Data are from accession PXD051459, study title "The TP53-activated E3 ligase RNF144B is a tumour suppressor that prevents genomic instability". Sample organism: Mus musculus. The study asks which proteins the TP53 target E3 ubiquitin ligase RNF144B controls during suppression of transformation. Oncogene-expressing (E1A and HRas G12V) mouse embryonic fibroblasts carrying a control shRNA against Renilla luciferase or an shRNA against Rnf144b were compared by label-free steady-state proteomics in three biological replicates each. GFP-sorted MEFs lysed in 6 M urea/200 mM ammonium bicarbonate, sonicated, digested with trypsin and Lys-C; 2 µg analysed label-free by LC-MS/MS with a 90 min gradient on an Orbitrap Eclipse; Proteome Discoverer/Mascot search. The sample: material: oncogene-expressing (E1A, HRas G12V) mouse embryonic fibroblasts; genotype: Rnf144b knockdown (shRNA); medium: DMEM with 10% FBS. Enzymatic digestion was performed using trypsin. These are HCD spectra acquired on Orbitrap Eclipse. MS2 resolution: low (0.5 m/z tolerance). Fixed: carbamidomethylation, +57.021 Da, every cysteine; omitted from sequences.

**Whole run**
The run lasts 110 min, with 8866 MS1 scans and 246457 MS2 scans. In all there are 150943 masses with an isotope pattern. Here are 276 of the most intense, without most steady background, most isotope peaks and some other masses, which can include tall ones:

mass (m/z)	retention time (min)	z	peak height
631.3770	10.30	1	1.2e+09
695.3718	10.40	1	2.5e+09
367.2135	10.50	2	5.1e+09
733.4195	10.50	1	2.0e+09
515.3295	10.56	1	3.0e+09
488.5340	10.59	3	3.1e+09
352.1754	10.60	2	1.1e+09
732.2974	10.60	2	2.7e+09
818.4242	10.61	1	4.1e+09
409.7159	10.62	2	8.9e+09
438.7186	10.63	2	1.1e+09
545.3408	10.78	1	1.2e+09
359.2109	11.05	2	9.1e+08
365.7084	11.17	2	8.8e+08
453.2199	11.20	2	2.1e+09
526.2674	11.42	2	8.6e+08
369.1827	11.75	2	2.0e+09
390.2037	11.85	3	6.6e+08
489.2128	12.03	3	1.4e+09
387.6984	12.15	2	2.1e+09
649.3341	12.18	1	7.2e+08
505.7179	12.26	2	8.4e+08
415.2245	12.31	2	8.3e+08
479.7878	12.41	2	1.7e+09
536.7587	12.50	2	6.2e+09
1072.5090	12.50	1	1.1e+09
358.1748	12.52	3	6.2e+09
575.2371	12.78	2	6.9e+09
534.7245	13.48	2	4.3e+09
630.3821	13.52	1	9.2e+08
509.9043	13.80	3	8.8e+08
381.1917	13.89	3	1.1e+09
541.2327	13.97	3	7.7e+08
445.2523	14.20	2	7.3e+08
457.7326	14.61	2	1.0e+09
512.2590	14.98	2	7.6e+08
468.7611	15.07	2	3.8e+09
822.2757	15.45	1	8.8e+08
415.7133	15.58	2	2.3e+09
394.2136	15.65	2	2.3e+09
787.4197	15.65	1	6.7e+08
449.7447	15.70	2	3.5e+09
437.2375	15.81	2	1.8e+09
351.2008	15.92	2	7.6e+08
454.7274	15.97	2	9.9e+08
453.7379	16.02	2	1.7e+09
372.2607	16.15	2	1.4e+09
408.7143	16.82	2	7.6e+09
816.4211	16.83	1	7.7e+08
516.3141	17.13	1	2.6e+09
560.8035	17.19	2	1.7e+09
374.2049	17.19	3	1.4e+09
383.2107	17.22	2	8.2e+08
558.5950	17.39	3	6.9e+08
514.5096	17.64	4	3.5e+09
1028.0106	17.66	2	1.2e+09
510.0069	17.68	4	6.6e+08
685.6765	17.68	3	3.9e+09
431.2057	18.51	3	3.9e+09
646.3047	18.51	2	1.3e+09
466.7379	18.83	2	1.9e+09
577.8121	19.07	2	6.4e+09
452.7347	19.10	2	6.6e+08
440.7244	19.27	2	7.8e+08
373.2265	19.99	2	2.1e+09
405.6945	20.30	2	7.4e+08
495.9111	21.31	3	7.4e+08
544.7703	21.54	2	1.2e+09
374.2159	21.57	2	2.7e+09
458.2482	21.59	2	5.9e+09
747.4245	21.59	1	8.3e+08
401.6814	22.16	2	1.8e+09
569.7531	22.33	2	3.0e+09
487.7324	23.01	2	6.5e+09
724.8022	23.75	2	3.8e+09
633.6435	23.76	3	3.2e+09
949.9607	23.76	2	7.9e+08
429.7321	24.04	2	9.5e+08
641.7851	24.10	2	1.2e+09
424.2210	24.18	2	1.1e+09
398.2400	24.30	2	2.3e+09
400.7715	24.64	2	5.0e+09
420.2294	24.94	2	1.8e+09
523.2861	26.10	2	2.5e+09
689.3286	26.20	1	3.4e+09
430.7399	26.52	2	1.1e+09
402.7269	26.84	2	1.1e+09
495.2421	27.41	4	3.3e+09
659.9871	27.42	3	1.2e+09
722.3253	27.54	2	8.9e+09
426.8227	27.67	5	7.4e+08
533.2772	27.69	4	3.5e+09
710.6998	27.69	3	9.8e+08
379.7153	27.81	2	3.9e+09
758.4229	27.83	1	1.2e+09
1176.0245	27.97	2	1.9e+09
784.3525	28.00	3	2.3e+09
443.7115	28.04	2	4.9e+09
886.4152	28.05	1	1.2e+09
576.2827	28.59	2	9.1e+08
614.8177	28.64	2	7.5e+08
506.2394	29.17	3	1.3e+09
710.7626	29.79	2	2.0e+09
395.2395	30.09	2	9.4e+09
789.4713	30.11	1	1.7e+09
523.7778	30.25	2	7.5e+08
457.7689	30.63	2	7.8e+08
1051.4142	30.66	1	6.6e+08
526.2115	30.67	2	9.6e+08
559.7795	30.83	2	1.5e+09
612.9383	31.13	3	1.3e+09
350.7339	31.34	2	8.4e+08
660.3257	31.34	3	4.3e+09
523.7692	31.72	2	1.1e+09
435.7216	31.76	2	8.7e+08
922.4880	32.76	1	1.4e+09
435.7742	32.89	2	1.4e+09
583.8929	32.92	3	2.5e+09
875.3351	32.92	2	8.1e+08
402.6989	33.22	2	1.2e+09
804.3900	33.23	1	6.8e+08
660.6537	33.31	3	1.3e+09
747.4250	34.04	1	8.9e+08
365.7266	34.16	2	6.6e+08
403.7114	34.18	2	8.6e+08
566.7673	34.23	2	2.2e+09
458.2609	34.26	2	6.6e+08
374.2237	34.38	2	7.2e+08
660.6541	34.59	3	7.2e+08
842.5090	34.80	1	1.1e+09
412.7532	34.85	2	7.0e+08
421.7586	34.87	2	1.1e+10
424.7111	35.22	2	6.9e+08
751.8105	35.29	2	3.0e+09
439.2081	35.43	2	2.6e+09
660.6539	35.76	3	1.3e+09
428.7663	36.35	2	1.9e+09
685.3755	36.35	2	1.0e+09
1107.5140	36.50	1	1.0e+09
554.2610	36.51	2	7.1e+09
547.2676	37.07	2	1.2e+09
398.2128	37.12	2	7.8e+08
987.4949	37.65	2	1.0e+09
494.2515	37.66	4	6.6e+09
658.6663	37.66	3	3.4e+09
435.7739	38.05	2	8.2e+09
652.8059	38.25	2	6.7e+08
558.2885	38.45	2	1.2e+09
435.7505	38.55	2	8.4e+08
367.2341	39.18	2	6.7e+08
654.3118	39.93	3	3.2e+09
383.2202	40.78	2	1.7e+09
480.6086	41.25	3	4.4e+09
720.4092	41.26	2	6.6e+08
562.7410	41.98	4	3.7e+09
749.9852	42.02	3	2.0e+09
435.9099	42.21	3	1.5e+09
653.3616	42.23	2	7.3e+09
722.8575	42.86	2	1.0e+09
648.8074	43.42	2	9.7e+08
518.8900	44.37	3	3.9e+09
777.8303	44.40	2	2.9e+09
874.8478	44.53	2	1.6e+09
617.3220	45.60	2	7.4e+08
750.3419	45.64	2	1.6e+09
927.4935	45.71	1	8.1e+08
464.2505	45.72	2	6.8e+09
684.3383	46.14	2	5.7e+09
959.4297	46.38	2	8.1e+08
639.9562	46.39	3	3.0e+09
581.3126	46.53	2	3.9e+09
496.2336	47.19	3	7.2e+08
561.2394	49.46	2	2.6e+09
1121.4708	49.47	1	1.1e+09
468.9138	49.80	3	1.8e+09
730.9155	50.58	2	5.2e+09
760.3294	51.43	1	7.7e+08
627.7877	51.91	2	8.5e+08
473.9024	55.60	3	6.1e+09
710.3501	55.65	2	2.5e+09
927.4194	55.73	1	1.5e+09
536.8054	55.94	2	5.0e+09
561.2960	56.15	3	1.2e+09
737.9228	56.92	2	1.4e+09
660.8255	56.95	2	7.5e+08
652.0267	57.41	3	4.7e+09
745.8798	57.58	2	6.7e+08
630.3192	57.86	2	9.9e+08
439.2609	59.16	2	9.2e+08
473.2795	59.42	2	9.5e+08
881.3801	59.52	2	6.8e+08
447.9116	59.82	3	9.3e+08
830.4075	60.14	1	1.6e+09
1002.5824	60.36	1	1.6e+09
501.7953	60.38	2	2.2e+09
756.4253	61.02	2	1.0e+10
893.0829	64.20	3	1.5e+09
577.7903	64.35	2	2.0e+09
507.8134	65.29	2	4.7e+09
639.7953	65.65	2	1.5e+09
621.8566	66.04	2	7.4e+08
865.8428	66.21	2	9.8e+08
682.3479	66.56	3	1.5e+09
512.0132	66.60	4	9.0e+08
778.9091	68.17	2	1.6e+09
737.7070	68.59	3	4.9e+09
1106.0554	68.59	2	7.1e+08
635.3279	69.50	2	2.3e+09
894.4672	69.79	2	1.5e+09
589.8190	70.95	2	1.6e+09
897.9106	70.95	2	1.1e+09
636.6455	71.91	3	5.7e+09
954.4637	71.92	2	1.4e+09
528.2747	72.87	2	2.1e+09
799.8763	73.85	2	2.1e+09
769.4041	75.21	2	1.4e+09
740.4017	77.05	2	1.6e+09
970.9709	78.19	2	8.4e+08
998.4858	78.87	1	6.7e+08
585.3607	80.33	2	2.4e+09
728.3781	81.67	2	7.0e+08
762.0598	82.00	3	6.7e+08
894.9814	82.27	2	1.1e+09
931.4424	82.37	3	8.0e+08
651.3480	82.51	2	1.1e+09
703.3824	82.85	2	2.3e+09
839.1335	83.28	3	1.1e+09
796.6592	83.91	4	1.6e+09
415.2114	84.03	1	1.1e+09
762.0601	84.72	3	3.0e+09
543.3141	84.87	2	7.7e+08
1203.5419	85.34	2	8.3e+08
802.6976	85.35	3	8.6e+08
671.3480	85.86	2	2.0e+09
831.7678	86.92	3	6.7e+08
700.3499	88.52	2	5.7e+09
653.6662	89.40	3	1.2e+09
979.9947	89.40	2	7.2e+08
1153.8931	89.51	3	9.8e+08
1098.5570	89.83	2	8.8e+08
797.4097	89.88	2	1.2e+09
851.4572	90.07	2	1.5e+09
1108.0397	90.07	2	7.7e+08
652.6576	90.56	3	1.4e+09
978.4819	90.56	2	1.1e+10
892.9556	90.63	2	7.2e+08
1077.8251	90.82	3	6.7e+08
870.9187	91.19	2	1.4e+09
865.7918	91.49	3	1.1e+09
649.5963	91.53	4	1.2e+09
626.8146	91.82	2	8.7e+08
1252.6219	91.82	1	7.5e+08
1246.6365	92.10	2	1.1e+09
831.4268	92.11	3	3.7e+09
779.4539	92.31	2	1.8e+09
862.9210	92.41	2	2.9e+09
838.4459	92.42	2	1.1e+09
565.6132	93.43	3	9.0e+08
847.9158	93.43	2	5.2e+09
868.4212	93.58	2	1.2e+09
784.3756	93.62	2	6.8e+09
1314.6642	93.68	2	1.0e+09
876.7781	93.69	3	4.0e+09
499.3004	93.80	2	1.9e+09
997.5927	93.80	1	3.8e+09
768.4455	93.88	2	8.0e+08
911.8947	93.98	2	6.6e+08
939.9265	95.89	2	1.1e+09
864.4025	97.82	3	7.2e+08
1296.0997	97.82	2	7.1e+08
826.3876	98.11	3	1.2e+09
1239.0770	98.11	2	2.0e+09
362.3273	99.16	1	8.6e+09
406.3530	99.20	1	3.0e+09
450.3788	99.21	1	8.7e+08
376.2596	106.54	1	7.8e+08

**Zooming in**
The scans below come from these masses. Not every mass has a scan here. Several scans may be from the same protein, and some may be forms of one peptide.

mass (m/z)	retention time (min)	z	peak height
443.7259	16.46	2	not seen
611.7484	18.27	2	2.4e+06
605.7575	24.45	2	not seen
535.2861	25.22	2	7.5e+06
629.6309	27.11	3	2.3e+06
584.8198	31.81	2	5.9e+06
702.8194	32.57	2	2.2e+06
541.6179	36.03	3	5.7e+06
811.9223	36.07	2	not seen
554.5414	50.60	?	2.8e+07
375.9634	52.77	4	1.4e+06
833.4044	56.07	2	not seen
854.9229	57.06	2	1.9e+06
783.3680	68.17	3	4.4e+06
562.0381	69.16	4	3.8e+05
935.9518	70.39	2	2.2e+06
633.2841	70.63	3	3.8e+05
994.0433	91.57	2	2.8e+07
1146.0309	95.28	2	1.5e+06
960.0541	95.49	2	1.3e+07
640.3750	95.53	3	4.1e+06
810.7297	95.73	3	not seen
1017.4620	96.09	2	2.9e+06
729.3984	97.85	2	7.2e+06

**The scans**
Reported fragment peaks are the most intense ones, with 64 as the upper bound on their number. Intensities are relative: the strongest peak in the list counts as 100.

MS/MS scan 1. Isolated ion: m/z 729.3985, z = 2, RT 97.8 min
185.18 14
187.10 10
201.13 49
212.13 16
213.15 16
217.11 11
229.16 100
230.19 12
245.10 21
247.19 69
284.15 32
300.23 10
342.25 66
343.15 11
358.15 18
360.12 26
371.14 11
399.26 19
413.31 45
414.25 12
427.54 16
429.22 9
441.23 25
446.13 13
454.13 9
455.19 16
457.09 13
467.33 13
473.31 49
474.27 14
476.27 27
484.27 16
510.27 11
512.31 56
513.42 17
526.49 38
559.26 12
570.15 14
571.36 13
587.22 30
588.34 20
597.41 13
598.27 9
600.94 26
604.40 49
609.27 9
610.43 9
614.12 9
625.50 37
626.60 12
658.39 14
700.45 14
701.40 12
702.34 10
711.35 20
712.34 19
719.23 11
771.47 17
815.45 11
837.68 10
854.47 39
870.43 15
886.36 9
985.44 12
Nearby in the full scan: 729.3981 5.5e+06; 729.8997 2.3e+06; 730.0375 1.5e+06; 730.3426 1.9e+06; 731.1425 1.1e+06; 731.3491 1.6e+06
Best hit: VEIVAINDPFIDL
Probability correct: 0.99
Close rivals: none
Source protein: Glyceraldehyde-3-phosphate dehydrogenase (Gapdh, P16858)
Fragment assignments: 201.13 = a2; 229.16 = b2; 247.19 = y2; 342.25 = b3; 360.12 = y3; 413.31 = a4; 441.23 = b4; 484.27 = a5; 512.31 = b5; 513.42 = b5 isotope; 604.40 = y5; 625.50 = b6; 626.60 = b6 isotope; 815.45 = y7-H2O; 854.47 = b8

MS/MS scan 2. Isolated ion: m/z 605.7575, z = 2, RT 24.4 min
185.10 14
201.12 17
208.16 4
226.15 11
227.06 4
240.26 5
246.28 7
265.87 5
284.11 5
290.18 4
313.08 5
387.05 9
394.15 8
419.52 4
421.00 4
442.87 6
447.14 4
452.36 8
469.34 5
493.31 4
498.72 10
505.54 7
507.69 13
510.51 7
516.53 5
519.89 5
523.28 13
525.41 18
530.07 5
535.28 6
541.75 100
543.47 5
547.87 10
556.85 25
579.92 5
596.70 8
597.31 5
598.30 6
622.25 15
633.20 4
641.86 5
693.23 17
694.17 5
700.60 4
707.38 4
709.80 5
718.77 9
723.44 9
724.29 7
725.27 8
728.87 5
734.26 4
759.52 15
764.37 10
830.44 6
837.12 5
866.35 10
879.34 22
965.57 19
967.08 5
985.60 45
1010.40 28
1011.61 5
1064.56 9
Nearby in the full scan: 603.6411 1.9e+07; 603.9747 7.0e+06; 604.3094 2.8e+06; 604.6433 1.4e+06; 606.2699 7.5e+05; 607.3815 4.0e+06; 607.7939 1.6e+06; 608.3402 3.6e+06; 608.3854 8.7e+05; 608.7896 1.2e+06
Best hit: AEMDAAVESCK
Probability correct: 0.99
Close rivals: none
Source protein: Methylmalonate-semialdehyde/malonate-semialdehyde dehydrogenase [acylating], mitochondrial (Aldh6a1, Q9EQ20)
Fragment assignments: 201.12 = b2; 290.18 = y2-NH3; 394.15 = y3; 447.14 = b4; 523.28 = y4; 596.70 = precursor-H2O++; 622.25 = y5; 693.23 = y6; 694.17 = y6 isotope; 764.37 = y7; 879.34 = y8; 1010.40 = y9

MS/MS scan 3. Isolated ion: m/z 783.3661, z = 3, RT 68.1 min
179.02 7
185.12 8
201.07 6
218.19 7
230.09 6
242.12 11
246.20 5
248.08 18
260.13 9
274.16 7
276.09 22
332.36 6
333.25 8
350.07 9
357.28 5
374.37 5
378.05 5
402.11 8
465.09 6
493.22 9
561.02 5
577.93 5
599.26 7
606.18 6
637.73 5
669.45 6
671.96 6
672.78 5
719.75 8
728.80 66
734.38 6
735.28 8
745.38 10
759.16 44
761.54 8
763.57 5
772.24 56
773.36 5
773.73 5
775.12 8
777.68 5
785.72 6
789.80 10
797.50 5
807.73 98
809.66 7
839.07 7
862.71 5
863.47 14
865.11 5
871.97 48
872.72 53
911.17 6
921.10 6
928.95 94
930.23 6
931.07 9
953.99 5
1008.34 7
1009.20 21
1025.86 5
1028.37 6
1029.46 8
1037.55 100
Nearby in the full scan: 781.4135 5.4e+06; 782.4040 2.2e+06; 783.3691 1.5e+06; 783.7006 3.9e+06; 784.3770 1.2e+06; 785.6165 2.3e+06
Best hit: N[Deamidated]CGCLEASPSLEQLREENLK
Probability correct: 0.90
Close rivals: none
Source protein: Arginine--tRNA ligase, cytoplasmic (Rars1, Q9D0I9)
Fragment assignments: 242.12 = y2-H2O; 248.08 = a2; 260.13 = y2; 276.09 = b2; 333.25 = b3; 357.28 = y3-NH3; 374.37 = y3; 493.22 = b4; 606.18 = b5; 719.75 = y12-H2O++ or y12-NH3++; 728.80 = y12++; 735.28 = b6; 745.38 = y19+++; 772.24 = y13++; 807.73 = y14++; 871.97 = y15++; 928.95 = y16++; 1029.46 = y8

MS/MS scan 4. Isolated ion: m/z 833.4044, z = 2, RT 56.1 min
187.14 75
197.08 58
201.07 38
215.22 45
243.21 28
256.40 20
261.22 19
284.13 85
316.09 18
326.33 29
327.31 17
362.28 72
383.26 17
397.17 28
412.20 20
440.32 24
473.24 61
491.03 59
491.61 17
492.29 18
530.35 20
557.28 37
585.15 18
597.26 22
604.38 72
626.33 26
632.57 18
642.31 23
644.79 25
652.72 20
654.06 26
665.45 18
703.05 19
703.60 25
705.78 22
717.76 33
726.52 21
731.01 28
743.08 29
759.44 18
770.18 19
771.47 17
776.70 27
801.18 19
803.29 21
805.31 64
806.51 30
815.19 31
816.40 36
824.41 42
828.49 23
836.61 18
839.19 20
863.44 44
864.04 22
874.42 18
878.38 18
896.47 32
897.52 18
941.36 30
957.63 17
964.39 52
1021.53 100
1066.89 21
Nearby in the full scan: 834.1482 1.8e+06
Best hit: LTSLDDGTCVLESQK
Probability correct: 0.99
Close rivals: none
Source protein: Histidine protein methyltransferase 1 homolog (Mettl18, Q9CZ09)
Fragment assignments: 187.14 = a2; 197.08 = b2-H2O; 215.22 = b2; 284.13 = b3-H2O; 362.28 = y3; 530.35 = b5; 604.38 = y5; 626.33 = y11++; 726.52 = y13++; 803.29 = b8; 824.41 = precursor-H2O++; 863.44 = y7; 964.39 = y8; 1021.53 = y9

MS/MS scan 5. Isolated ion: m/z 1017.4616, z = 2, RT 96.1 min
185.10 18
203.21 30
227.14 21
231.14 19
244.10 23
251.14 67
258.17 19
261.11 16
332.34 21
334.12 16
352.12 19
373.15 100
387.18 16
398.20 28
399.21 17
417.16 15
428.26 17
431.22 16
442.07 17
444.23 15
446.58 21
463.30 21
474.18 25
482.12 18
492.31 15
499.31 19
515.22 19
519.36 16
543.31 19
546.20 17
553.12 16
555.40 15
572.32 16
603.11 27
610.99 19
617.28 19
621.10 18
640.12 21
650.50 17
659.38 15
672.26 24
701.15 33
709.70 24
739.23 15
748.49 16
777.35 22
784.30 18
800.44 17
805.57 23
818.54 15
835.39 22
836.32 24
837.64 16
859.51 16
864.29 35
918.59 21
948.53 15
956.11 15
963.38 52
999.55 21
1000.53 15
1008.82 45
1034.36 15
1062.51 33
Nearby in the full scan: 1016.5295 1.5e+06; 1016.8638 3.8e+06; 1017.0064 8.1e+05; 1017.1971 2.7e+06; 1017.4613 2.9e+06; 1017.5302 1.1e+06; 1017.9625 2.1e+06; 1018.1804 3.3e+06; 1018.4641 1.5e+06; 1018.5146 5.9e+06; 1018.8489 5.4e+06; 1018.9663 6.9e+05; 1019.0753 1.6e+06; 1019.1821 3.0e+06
Best hit: WGEAGAEYVVESTGVFTTM
Probability correct: 0.99
Close rivals: none
Source protein: Glyceraldehyde-3-phosphate dehydrogenase (Gapdh, P16858)
Fragment assignments: 244.10 = b2; 251.14 = y2; 334.12 = y3-H2O; 352.12 = y3; 373.15 = b3; 444.23 = b4; 499.31 = y4; 572.32 = b6; 701.15 = b7; 836.32 = a8; 864.29 = b8; 963.38 = b9; 1008.82 = precursor-H2O++; 1062.51 = b10

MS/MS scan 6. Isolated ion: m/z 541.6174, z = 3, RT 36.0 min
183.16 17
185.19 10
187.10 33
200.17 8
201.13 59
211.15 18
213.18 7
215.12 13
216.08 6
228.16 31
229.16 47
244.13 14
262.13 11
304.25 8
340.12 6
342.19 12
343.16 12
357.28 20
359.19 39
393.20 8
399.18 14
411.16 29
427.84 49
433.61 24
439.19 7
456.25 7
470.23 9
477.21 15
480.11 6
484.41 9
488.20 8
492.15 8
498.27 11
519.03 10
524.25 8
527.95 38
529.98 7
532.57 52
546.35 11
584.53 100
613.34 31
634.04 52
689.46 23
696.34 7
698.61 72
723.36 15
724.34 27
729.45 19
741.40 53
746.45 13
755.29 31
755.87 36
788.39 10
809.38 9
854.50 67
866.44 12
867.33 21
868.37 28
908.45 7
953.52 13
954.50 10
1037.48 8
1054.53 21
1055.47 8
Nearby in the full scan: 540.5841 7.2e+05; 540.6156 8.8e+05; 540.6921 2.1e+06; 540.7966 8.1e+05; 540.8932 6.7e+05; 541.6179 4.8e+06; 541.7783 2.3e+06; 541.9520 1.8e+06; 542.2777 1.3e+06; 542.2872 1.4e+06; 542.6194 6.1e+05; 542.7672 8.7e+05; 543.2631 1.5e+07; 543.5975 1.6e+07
Best hit: LNEVITSHGAIEPDK
Probability correct: 0.99
Close rivals: none
Source protein: Glycylpeptide N-tetradecanoyltransferase 2 (Nmt2, O70311)
Fragment assignments: 200.17 = a2; 211.15 = b2-NH3; 228.16 = b2; 244.13 = y2-H2O; 262.13 = y2; 340.12 = b3-NH3; 342.19 = y3-NH3; 357.28 = b3; 359.19 = y3; 433.61 = y8++; 456.25 = b4; 470.23 = y4-H2O; 477.21 = y9++; 488.20 = y4; 527.95 = y10++; 584.53 = y11++; 634.04 = y12++; 689.46 = y13-H2O++; 698.61 = y13++; 729.45 = y7; 746.45 = y14-H2O++; 755.87 = y14++; 866.44 = y8; 953.52 = y9; 954.50 = y9 isotope; 1037.48 = y10-NH3; 1054.53 = y10; 1055.47 = y10 isotope

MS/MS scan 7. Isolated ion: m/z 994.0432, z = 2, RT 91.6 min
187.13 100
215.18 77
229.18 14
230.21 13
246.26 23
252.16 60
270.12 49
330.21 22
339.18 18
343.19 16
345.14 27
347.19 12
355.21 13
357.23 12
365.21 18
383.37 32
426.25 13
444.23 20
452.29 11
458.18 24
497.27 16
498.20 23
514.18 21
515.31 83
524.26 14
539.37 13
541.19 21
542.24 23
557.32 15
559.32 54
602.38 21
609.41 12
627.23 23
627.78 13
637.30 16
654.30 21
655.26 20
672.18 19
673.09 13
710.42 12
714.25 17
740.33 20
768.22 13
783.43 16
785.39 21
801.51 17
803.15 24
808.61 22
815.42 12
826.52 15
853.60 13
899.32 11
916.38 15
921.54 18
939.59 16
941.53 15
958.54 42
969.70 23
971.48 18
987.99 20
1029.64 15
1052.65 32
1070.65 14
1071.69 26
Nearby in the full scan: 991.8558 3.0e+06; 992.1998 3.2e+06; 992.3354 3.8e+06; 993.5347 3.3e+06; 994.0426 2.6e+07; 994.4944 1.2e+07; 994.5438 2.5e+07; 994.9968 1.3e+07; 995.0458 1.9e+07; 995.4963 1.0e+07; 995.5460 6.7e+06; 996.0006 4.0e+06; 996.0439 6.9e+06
Best hit: not identified

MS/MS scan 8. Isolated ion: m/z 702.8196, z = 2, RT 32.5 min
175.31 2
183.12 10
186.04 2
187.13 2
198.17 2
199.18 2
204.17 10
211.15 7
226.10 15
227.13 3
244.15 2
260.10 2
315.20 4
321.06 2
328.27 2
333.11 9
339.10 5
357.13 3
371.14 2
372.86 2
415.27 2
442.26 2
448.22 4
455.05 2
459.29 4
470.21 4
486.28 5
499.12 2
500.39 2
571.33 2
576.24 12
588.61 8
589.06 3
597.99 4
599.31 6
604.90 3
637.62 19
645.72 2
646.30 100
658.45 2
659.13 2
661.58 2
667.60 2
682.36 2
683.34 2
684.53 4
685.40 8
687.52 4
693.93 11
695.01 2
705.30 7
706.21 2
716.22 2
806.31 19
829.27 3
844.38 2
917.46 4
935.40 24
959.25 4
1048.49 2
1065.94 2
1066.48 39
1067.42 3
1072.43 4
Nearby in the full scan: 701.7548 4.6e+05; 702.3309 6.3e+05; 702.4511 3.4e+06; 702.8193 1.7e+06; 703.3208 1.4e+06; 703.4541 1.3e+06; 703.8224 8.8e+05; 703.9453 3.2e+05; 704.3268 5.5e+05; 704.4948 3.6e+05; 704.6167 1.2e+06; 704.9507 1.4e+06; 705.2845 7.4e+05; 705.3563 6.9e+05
Best hit: LPQMETEGADEGK
Probability correct: 0.99
Close rivals: none
Source protein: E3 ubiquitin-protein ligase UBR4 (Ubr4, A2AN08)
Fragment assignments: 183.12 = a2; 186.04 = y2-H2O; 204.17 = y2; 211.15 = b2; 315.20 = y3-H2O; 333.11 = y3; 339.10 = b3; 448.22 = y4; 470.21 = b4; 576.24 = y6; 599.31 = b5; 646.30 = y12++; 682.36 = b6-H2O; 693.93 = precursor-H2O++; 705.30 = y7; 706.21 = y7 isotope; 806.31 = y8; 829.27 = b7; 917.46 = y9-H2O; 935.40 = y9; 1048.49 = y10-H2O; 1066.48 = y10; 1067.42 = y10 isotope; 1072.43 = b10

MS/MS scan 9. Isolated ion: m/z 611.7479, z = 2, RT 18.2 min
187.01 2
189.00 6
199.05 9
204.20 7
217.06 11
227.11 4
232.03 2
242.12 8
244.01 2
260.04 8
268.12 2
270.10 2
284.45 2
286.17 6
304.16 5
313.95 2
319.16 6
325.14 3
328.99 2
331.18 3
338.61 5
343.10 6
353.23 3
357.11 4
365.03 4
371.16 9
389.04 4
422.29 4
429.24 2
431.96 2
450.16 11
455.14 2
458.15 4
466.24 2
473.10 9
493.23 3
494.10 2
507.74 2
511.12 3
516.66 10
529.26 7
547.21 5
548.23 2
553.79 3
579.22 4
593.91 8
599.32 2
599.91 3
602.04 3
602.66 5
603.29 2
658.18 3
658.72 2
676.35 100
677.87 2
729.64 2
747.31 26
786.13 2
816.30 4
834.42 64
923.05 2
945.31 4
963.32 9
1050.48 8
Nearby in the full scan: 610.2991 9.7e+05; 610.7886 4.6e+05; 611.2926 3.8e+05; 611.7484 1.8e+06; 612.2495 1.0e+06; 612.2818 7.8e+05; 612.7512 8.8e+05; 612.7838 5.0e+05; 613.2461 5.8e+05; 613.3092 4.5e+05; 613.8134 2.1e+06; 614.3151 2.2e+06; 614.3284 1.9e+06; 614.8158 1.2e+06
Best hit: GDSESAPEMDGK
Probability correct: 0.99
Close rivals: none
Source protein: TP53-binding protein 1 (Tp53bp1, P70399)
Fragment assignments: 204.20 = y2; 242.12 = b3-H2O; 260.04 = b3; 319.16 = y3; 338.61 = y6++; 371.16 = b4-H2O; 389.04 = b4; 450.16 = y4; 458.15 = b5-H2O; 516.66 = y10-H2O++; 529.26 = b6-H2O; 547.21 = b6; 548.23 = b6 isotope; 579.22 = y5; 676.35 = y6; 747.31 = y7; 816.30 = y8-H2O; 834.42 = y8; 945.31 = y9-H2O; 963.32 = y9; 1050.48 = y10

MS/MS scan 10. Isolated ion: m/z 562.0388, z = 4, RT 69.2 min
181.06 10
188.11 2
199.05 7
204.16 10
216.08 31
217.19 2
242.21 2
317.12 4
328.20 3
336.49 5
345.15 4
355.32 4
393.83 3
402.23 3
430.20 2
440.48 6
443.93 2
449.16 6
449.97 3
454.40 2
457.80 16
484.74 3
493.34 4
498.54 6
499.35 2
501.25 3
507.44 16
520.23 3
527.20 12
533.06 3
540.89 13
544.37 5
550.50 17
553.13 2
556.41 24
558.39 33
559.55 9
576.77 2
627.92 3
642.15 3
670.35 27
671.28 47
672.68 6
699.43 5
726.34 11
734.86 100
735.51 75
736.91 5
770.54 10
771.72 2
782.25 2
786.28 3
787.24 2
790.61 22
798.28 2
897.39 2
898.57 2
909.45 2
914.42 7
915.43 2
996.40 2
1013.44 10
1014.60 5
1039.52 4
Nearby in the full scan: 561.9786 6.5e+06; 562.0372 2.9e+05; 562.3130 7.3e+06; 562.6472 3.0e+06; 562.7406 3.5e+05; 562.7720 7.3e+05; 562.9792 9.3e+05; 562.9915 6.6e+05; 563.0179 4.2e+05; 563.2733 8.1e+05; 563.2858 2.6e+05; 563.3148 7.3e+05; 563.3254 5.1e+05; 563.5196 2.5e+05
Best hit: DANKENTLNQLVGAAFGAAGQR
Probability correct: 0.90
Close rivals: none
Source protein: Methylmalonate-semialdehyde/malonate-semialdehyde dehydrogenase [acylating], mitochondrial (Aldh6a1, Q9EQ20)
Fragment assignments: 181.06 = y3++; 558.39 = b5; 671.28 = b12++; 726.34 = b14-H2O++; 734.86 = b14++; 770.54 = b15++

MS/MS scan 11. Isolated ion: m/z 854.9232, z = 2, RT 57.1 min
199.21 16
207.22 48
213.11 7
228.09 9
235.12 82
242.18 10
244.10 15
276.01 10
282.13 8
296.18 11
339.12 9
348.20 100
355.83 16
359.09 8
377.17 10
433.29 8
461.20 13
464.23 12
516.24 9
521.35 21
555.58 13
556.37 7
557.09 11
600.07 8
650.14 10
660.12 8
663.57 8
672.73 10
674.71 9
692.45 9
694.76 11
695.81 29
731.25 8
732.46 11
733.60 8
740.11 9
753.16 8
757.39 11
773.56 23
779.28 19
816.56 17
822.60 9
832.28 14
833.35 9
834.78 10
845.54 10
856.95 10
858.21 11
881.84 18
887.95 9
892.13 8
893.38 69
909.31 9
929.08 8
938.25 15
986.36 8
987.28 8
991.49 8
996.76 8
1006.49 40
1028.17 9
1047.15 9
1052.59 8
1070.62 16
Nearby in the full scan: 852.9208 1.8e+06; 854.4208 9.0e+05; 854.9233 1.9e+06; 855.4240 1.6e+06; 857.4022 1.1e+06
Best hit: AYLLQNLNEEGSTEK
Probability correct: 0.99
Close rivals: none
Source protein: E3 ubiquitin-protein ligase UBR4 (Ubr4, A2AN08)
Fragment assignments: 207.22 = a2; 235.12 = b2; 276.01 = y2; 348.20 = b3; 359.09 = y3-H2O; 377.17 = y3; 433.29 = a4; 461.20 = b4; 464.23 = y4; 521.35 = y5; 779.28 = y7; 816.56 = b7; 893.38 = y8; 1006.49 = y9

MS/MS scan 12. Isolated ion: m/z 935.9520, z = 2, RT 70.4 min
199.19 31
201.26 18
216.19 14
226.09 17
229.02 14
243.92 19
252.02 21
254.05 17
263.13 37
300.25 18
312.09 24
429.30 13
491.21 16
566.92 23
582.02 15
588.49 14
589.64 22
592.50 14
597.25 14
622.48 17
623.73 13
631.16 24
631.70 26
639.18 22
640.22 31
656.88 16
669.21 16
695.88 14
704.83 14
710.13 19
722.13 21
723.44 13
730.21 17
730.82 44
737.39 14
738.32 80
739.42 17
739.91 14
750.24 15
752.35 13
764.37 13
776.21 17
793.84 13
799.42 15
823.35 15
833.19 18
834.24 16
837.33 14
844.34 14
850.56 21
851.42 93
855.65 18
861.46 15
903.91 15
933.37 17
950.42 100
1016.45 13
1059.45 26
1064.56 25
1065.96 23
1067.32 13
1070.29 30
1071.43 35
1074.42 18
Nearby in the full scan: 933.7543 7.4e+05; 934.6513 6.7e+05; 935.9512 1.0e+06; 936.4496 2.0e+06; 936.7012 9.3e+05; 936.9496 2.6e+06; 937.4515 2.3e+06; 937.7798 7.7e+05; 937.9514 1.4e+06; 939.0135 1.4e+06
Best hit: NHSEGGGVIVNNTESILM
Probability correct: 0.99
Close rivals: none
Source protein: WW domain-binding protein 2 (Wbp2, P97765)
Fragment assignments: 252.02 = b2; 263.13 = y2; 639.18 = b7; 640.22 = b13++; 738.32 = b8; 739.42 = b8 isotope; 851.42 = b9; 950.42 = b10; 1064.56 = b11

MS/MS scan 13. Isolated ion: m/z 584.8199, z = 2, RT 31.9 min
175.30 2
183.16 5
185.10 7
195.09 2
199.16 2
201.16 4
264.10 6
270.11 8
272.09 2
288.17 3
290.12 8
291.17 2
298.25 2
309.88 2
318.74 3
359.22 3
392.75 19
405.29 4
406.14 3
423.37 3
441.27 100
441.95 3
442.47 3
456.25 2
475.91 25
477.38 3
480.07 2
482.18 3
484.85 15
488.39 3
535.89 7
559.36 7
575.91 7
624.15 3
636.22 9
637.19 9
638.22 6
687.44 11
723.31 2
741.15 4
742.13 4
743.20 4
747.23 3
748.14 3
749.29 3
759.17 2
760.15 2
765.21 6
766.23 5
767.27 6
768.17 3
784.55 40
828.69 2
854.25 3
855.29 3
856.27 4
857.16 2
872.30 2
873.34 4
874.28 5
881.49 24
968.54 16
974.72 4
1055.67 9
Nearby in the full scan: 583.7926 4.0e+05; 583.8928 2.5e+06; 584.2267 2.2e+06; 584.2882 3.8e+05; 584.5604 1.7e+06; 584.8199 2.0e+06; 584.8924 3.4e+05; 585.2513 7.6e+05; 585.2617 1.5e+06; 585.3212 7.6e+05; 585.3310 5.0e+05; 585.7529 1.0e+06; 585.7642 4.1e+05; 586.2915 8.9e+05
Best hit: LSSPPQAEAIR
Probability correct: 0.99
Close rivals: none
Source protein: N-lysine methyltransferase SMYD2 (Smyd2, Q8R5A0)
Fragment assignments: 175.30 = y1; 183.16 = b2-H2O; 201.16 = b2; 270.11 = b3-H2O; 359.22 = y3; 392.75 = y7++; 441.27 = y8++; 475.91 = y9-H2O++; 484.85 = y9++; 488.39 = y4; 559.36 = y5; 575.91 = precursor-H2O++; 687.44 = y6; 784.55 = y7; 881.49 = y8 or b9; 968.54 = y9; 1055.67 = y10

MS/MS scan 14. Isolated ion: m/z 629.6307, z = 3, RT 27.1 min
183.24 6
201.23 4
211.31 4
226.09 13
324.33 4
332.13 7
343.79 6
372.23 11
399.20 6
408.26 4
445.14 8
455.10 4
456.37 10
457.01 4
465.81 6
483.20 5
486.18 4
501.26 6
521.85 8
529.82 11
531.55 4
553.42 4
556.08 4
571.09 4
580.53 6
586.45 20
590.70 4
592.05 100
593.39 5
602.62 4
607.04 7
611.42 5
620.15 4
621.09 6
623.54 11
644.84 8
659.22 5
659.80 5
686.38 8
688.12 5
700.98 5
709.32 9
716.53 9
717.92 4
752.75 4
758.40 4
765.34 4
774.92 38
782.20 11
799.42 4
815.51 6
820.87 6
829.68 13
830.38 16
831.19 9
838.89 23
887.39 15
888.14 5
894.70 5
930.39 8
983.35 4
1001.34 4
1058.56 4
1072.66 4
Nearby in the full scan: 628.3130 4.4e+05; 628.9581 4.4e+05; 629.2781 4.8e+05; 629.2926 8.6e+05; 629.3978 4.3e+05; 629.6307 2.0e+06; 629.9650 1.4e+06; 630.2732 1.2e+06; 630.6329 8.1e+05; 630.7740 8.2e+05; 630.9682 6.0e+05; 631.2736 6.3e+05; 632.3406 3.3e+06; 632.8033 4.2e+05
Against scan 8, this peptide measures about 482.25 Da heavier. Recurring here: that scan's b2. Shifted by that mass, divided by the ion's charge: scan 8's y2 to 686.38 (y6 here), y3 to 815.51 (y7 here), y4 to 930.39 (y8 here), y6 to 1058.56 (y10 here), y12++ to 887.39 (y16++ here).
Best hit: LPQMETEGADEGKEPQK
Probability correct: 0.99
Close rivals: none
Source protein: E3 ubiquitin-protein ligase UBR4 (Ubr4, A2AN08)
Fragment assignments: 183.24 = a2; 211.31 = b2; 372.23 = y3; 465.81 = y8++; 529.82 = y10++; 592.05 = y16+++; 611.42 = y5-H2O; 623.54 = precursor-H2O+++; 644.84 = y12++; 686.38 = y6; 709.32 = y13++; 758.40 = b14++; 774.92 = y14++; 815.51 = y7; 838.89 = y15++; 887.39 = y16++; 930.39 = y8; 1001.34 = y9; 1058.56 = y10

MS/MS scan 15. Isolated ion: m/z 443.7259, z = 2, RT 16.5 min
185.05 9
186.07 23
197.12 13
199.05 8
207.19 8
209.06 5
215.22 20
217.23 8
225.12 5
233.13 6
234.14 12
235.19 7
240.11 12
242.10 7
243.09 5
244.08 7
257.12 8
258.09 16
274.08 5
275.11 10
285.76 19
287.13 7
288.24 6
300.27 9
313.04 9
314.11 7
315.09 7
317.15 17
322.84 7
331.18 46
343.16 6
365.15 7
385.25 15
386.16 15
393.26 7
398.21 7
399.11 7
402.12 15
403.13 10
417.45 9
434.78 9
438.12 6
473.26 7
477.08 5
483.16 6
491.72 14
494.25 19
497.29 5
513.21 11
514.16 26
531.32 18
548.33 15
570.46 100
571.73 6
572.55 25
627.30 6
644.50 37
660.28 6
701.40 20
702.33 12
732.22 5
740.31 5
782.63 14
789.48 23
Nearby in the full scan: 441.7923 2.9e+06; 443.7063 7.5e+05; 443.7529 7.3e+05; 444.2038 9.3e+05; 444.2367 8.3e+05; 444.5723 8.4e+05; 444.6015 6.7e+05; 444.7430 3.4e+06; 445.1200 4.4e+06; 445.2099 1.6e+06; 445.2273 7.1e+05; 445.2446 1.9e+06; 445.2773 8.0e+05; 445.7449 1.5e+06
Best hit: NAMPAAPSK
Probability correct: 0.99
Close rivals: none
Source protein: Protein strawberry notch homolog 1 (Sbno1, Q689Z5)
Fragment assignments: 186.07 = b2; 234.14 = y2; 285.76 = y6++; 317.15 = b3; 331.18 = y3; 385.25 = y4-NH3; 402.12 = y4; 434.78 = precursor-H2O++; 473.26 = y5; 570.46 = y6; 701.40 = y7; 702.33 = y7 isotope; 740.31 = b8

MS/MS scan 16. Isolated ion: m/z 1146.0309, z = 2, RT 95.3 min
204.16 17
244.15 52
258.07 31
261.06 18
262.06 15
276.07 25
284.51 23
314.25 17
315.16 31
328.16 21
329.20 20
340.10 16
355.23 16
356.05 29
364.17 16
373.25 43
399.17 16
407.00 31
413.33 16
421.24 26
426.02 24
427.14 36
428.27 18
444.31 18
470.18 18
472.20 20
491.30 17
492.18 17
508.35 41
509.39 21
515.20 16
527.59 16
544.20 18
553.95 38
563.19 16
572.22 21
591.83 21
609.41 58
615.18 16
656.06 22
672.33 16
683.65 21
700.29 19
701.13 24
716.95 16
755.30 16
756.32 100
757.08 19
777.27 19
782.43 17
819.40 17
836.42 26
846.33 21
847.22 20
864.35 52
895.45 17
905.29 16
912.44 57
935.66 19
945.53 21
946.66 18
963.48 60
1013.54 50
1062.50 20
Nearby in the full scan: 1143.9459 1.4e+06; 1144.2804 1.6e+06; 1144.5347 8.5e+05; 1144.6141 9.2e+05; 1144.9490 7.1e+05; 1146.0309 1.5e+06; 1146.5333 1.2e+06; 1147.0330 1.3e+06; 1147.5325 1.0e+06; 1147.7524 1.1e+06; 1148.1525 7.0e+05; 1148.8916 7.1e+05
Relative to scan 5, the neutral mass is about 257.14 Da heavier. Recurring here: scan 5's b2, b3, b4, b6, b7, b8, b9 and b10. Shifted by that mass: that scan's y2 to 508.35 (y4 here), y3 to 609.41 (y5 here), y4 to 756.32 (y6 here).
Best hit: WGEAGAEYVVESTGVFTTMEK
Probability correct: 0.99
Close rivals: none
Source protein: Glyceraldehyde-3-phosphate dehydrogenase (Gapdh, P16858)
Fragment assignments: 244.15 = b2; 276.07 = y2; 355.23 = b3-H2O; 373.25 = b3; 407.00 = y3; 444.31 = b4; 491.30 = y4-NH3; 508.35 = y4; 544.20 = a6; 572.22 = b6; 609.41 = y5; 701.13 = b7; 756.32 = y6; 836.42 = a8; 846.33 = b8-H2O; 864.35 = b8; 895.45 = y8-NH3; 912.44 = y8; 945.53 = b9-H2O; 963.48 = b9; 1013.54 = y9; 1062.50 = b10

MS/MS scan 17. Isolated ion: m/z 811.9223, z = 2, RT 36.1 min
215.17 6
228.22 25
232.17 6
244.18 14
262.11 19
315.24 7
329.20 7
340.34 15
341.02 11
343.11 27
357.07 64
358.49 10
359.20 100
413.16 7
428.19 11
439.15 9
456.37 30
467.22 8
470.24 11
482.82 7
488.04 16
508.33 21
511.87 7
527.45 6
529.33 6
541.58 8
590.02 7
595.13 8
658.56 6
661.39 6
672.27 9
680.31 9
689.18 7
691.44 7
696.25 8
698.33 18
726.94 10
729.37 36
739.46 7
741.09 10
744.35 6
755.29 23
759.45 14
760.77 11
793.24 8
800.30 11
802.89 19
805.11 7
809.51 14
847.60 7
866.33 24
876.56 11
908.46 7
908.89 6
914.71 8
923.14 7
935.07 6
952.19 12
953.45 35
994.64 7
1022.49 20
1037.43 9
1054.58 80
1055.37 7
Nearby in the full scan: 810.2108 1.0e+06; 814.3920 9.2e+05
Same neutral mass as scan 6, at another charge and at about the same time. Shared peaks include that scan's y2, y3, y4, y7, y8, y9, y10 and y13++.
Best hit: LNEVITSHGAIEPDK
Probability correct: 0.99
Close rivals: none
Source protein: Glycylpeptide N-tetradecanoyltransferase 2 (Nmt2, O70311)
Fragment assignments: 228.22 = b2; 244.18 = y2-H2O; 262.11 = y2; 329.20 = a3; 357.07 = b3; 359.20 = y3; 428.19 = a4; 439.15 = b4-NH3; 456.37 = b4; 470.24 = y4-H2O; 488.04 = y4; 672.27 = y6; 698.33 = y13++; 729.37 = y7; 739.46 = b7-H2O; 755.29 = y14++; 802.89 = precursor-H2O++; 866.33 = y8; 876.56 = b8-H2O; 953.45 = y9; 1022.49 = b10; 1037.43 = y10-NH3; 1054.58 = y10

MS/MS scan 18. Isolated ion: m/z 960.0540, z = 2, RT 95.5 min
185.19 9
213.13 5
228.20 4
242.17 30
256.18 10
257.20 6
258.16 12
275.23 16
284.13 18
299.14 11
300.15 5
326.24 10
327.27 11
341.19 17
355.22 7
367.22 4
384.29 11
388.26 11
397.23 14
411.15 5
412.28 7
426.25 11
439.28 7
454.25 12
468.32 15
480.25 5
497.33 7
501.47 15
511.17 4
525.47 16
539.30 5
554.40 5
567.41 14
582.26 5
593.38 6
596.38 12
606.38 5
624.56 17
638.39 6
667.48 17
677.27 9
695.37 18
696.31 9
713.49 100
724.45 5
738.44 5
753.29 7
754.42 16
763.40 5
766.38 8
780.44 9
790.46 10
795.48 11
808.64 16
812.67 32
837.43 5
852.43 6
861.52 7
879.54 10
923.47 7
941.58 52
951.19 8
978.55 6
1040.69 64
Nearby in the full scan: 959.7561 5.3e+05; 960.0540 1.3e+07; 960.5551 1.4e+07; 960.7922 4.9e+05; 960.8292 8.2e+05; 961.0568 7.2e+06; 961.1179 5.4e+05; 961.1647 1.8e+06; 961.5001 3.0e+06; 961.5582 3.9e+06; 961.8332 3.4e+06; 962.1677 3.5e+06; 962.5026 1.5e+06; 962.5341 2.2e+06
Best hit: ALGLGPWLAVEVPDLIQK
Probability correct: 0.99
Close rivals: none
Source protein: Ubiquitin-fold modifier-conjugating enzyme 1 (Ufc1, Q9CR09)
Fragment assignments: 185.19 = b2; 242.17 = b3; 258.16 = y2-NH3; 275.23 = y2; 327.27 = a4; 355.22 = b4; 384.29 = a5; 388.26 = y3; 412.28 = b5; 501.47 = y4; 667.48 = a7; 695.37 = b7; 696.31 = b7 isotope; 713.49 = y6; 754.42 = y13++; 780.44 = a8; 790.46 = b8-H2O; 795.48 = y7-NH3; 808.64 = b8; 812.67 = y7; 861.52 = b9-H2O; 879.54 = b9; 941.58 = y8; 951.19 = precursor-H2O++; 978.55 = b10; 1040.69 = y9

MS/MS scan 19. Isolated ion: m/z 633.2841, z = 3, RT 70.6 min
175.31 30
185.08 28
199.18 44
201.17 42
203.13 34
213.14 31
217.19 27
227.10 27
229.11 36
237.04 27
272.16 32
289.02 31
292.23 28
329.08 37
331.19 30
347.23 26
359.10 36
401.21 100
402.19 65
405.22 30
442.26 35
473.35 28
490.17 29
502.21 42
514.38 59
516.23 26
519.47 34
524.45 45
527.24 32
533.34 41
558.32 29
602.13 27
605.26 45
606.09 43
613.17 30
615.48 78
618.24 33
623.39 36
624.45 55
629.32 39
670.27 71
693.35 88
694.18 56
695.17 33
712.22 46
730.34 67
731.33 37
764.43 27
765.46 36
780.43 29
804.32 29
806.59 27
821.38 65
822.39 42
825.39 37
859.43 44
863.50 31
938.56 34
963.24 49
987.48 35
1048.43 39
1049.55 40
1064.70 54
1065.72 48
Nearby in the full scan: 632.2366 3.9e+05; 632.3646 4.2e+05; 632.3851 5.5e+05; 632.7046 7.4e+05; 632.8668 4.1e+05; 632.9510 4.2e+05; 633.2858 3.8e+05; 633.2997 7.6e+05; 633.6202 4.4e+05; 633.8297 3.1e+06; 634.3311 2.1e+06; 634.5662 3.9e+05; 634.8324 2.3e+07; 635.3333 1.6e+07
Best hit: MAGVMAQCGGLQCMLNR isolated at M+1
Probability correct: 0.99
Close rivals: none
Source protein: E3 ubiquitin-protein ligase UBR4 (Ubr4, A2AN08)
Fragment assignments: 175.31 = y1; 185.08 = b2-H2O; 203.13 = b2; 289.02 = y2; 331.19 = a4; 347.23 = y5++; 359.10 = b4; 473.35 = b10-H2O++; 490.17 = b5; 516.23 = y4-NH3 or y9-NH3++; 533.34 = y4; 605.26 = y10++; 693.35 = y5; 804.32 = y6-NH3; 821.38 = y6; 822.39 = y6 isotope; 963.24 = b10; 1048.43 = y9

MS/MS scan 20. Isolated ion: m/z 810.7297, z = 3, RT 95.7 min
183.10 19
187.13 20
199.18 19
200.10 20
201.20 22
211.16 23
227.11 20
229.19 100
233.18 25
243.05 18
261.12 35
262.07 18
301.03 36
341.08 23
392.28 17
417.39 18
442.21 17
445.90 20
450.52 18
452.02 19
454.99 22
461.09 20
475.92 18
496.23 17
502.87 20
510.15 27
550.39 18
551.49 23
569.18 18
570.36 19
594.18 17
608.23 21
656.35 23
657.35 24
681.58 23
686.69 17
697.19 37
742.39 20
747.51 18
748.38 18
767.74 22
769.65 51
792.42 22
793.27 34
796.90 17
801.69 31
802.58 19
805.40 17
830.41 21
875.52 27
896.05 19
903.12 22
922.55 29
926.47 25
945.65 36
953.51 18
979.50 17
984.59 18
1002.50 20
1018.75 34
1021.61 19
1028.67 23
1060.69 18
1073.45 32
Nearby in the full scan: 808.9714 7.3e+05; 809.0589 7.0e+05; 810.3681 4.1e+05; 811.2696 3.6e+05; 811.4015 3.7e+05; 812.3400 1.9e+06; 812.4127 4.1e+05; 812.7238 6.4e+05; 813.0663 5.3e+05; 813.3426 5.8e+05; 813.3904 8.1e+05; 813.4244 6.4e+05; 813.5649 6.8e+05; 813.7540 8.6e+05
Best hit: unassigned

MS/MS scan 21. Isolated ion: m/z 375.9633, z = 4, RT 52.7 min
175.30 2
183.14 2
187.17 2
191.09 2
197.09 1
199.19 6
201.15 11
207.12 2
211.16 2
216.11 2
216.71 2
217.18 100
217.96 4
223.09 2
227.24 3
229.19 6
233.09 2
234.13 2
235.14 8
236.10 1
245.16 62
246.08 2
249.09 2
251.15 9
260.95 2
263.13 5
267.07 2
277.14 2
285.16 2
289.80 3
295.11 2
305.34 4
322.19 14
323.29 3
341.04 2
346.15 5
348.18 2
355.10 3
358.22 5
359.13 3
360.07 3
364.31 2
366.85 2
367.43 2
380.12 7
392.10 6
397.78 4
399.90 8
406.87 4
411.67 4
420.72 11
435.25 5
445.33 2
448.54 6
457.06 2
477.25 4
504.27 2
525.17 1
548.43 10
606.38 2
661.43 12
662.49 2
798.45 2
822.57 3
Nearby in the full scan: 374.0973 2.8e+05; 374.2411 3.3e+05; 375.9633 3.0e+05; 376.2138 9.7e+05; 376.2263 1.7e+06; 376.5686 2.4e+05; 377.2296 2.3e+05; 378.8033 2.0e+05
Best hit: IHEPEPHILLFR
Probability correct: 0.99
Close rivals: none
Source protein: Cyclin-dependent kinases regulatory subunit 2 (Cks2, P56390) (or a close relative)
Fragment assignments: 251.15 = b2; 322.19 = y2; 380.12 = b3; 399.90 = y6++; 420.72 = b7++; 435.25 = y3; 548.43 = y4; 661.43 = y5; 662.49 = y5 isotope; 798.45 = y6

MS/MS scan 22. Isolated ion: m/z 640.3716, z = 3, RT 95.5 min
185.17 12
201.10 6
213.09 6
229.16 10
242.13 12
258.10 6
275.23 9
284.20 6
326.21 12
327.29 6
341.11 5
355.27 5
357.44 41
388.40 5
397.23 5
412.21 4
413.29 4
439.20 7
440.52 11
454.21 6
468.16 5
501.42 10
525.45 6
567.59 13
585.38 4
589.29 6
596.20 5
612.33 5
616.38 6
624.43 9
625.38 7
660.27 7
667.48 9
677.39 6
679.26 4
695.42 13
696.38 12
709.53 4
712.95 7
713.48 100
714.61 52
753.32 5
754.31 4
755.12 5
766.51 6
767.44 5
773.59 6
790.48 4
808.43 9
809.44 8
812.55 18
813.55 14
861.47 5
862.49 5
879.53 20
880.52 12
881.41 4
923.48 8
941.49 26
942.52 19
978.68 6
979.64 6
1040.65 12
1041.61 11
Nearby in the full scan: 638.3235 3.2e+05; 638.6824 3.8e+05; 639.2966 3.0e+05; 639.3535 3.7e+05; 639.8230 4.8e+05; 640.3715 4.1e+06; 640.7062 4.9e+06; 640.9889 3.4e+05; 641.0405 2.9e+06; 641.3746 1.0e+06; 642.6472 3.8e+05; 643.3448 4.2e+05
The same neutral mass as scan 18, in a different charge state and at about the same time. The peaks in common include scan 18's b10, y2, y3, y4, y6, y7, y8 and y9.
Best hit: ALGLGPWLAVEVPDLIQK
Probability correct: 0.99
Close rivals: none
Source protein: Ubiquitin-fold modifier-conjugating enzyme 1 (Ufc1, Q9CR09)
Fragment assignments: 185.17 = b2; 242.13 = b3; 275.23 = y2; 355.27 = b4; 357.44 = y6++; 388.40 = y3; 412.21 = b5; 440.52 = b9++; 501.42 = y4; 616.38 = y5; 667.48 = a7; 677.39 = b7-H2O; 695.42 = b7; 713.48 = y6; 714.61 = y6 isotope; 766.51 = b15++; 790.48 = b8-H2O; 808.43 = b8; 812.55 = y7; 879.53 = b9; 880.52 = b9 isotope; 941.49 = y8; 942.52 = y8 isotope; 978.68 = b10; 1040.65 = y9

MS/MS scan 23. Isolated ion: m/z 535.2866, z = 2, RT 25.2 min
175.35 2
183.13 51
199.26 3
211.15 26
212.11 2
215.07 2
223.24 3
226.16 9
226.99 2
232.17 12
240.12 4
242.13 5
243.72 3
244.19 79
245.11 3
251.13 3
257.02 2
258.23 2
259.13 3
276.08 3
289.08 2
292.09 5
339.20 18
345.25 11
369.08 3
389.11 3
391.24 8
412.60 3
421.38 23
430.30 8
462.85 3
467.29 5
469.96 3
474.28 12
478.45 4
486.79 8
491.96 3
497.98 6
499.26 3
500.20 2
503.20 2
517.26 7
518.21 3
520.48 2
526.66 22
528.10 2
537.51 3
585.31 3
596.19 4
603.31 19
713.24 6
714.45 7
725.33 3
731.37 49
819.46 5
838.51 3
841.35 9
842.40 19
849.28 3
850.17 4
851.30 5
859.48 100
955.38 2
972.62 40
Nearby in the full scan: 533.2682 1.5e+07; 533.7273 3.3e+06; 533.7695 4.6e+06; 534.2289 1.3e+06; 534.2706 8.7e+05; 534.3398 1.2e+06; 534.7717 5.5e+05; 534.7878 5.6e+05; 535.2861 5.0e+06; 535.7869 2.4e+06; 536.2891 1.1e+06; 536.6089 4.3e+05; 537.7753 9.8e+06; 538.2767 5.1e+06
Best hit: PLQQEELGR
Probability correct: 0.99
Close rivals: none
Source protein: Ribosomal RNA processing protein 1 homolog A (Rrp1, P56183)
Fragment assignments: 183.13 = a2; 211.15 = b2; 232.17 = y2; 339.20 = b3; 345.25 = y3; 421.38 = y7-H2O++; 467.29 = b4; 474.28 = y4; 486.79 = y8++; 585.31 = y5-H2O; 603.31 = y5; 714.45 = y6-NH3; 725.33 = b6; 731.37 = y6; 838.51 = b7; 841.35 = y7-H2O; 842.40 = y7-NH3; 859.48 = y7; 972.62 = y8

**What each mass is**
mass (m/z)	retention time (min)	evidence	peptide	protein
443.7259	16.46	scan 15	NAMPAAPSK	Sbno1
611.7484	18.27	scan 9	GDSESAPEMDGK	Tp53bp1
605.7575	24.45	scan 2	AEMDAAVESCK	Aldh6a1
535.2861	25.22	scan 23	PLQQEELGR	Rrp1
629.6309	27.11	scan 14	LPQMETEGADEGKEPQK	Ubr4
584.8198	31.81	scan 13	LSSPPQAEAIR	Smyd2
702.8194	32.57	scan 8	LPQMETEGADEGK	Ubr4
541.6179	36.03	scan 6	LNEVITSHGAIEPDK	Nmt2
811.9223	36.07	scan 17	LNEVITSHGAIEPDK	Nmt2
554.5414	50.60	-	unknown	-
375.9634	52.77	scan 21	IHEPEPHILLFR	Cks2 (or a close relative)
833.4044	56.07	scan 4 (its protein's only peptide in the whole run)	LTSLDDGTCVLESQK	Mettl18 (rests on one peptide)
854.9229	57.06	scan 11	AYLLQNLNEEGSTEK	Ubr4
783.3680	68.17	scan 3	N[Deamidated]CGCLEASPSLEQLREENLK	Rars1
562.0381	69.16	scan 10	DANKENTLNQLVGAAFGAAGQR	Aldh6a1
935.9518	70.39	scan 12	NHSEGGGVIVNNTESILM	Wbp2
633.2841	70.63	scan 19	MAGVMAQCGGLQCMLNR isolated at M+1	Ubr4
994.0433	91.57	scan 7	unknown	-
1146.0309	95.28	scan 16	WGEAGAEYVVESTGVFTTMEK	Gapdh
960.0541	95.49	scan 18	ALGLGPWLAVEVPDLIQK	Ufc1
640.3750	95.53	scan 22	ALGLGPWLAVEVPDLIQK	Ufc1
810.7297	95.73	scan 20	unknown	-
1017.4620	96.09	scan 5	WGEAGAEYVVESTGVFTTM	Gapdh
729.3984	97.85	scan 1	VEIVAINDPFIDL	Gapdh

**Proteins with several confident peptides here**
- Scans 1, 5 and 16: 3 peptides of Glyceraldehyde-3-phosphate dehydrogenase (Gapdh, P16858). These scans cover residues 26-38 and 85-105 of its 333 residues.
- Scans 2 and 10: 2 peptides of Methylmalonate-semialdehyde/malonate-semialdehyde dehydrogenase [acylating], mitochondrial (Aldh6a1, Q9EQ20). These scans cover residues 77-87 and 295-316 of its 535 residues.
- Scans 8, 11, 14 and 19: 4 peptides of E3 ubiquitin-protein ligase UBR4 (Ubr4, A2AN08). These scans cover residues 1174-1188, 2594-2610 and 4472-4488 of its 5180 residues.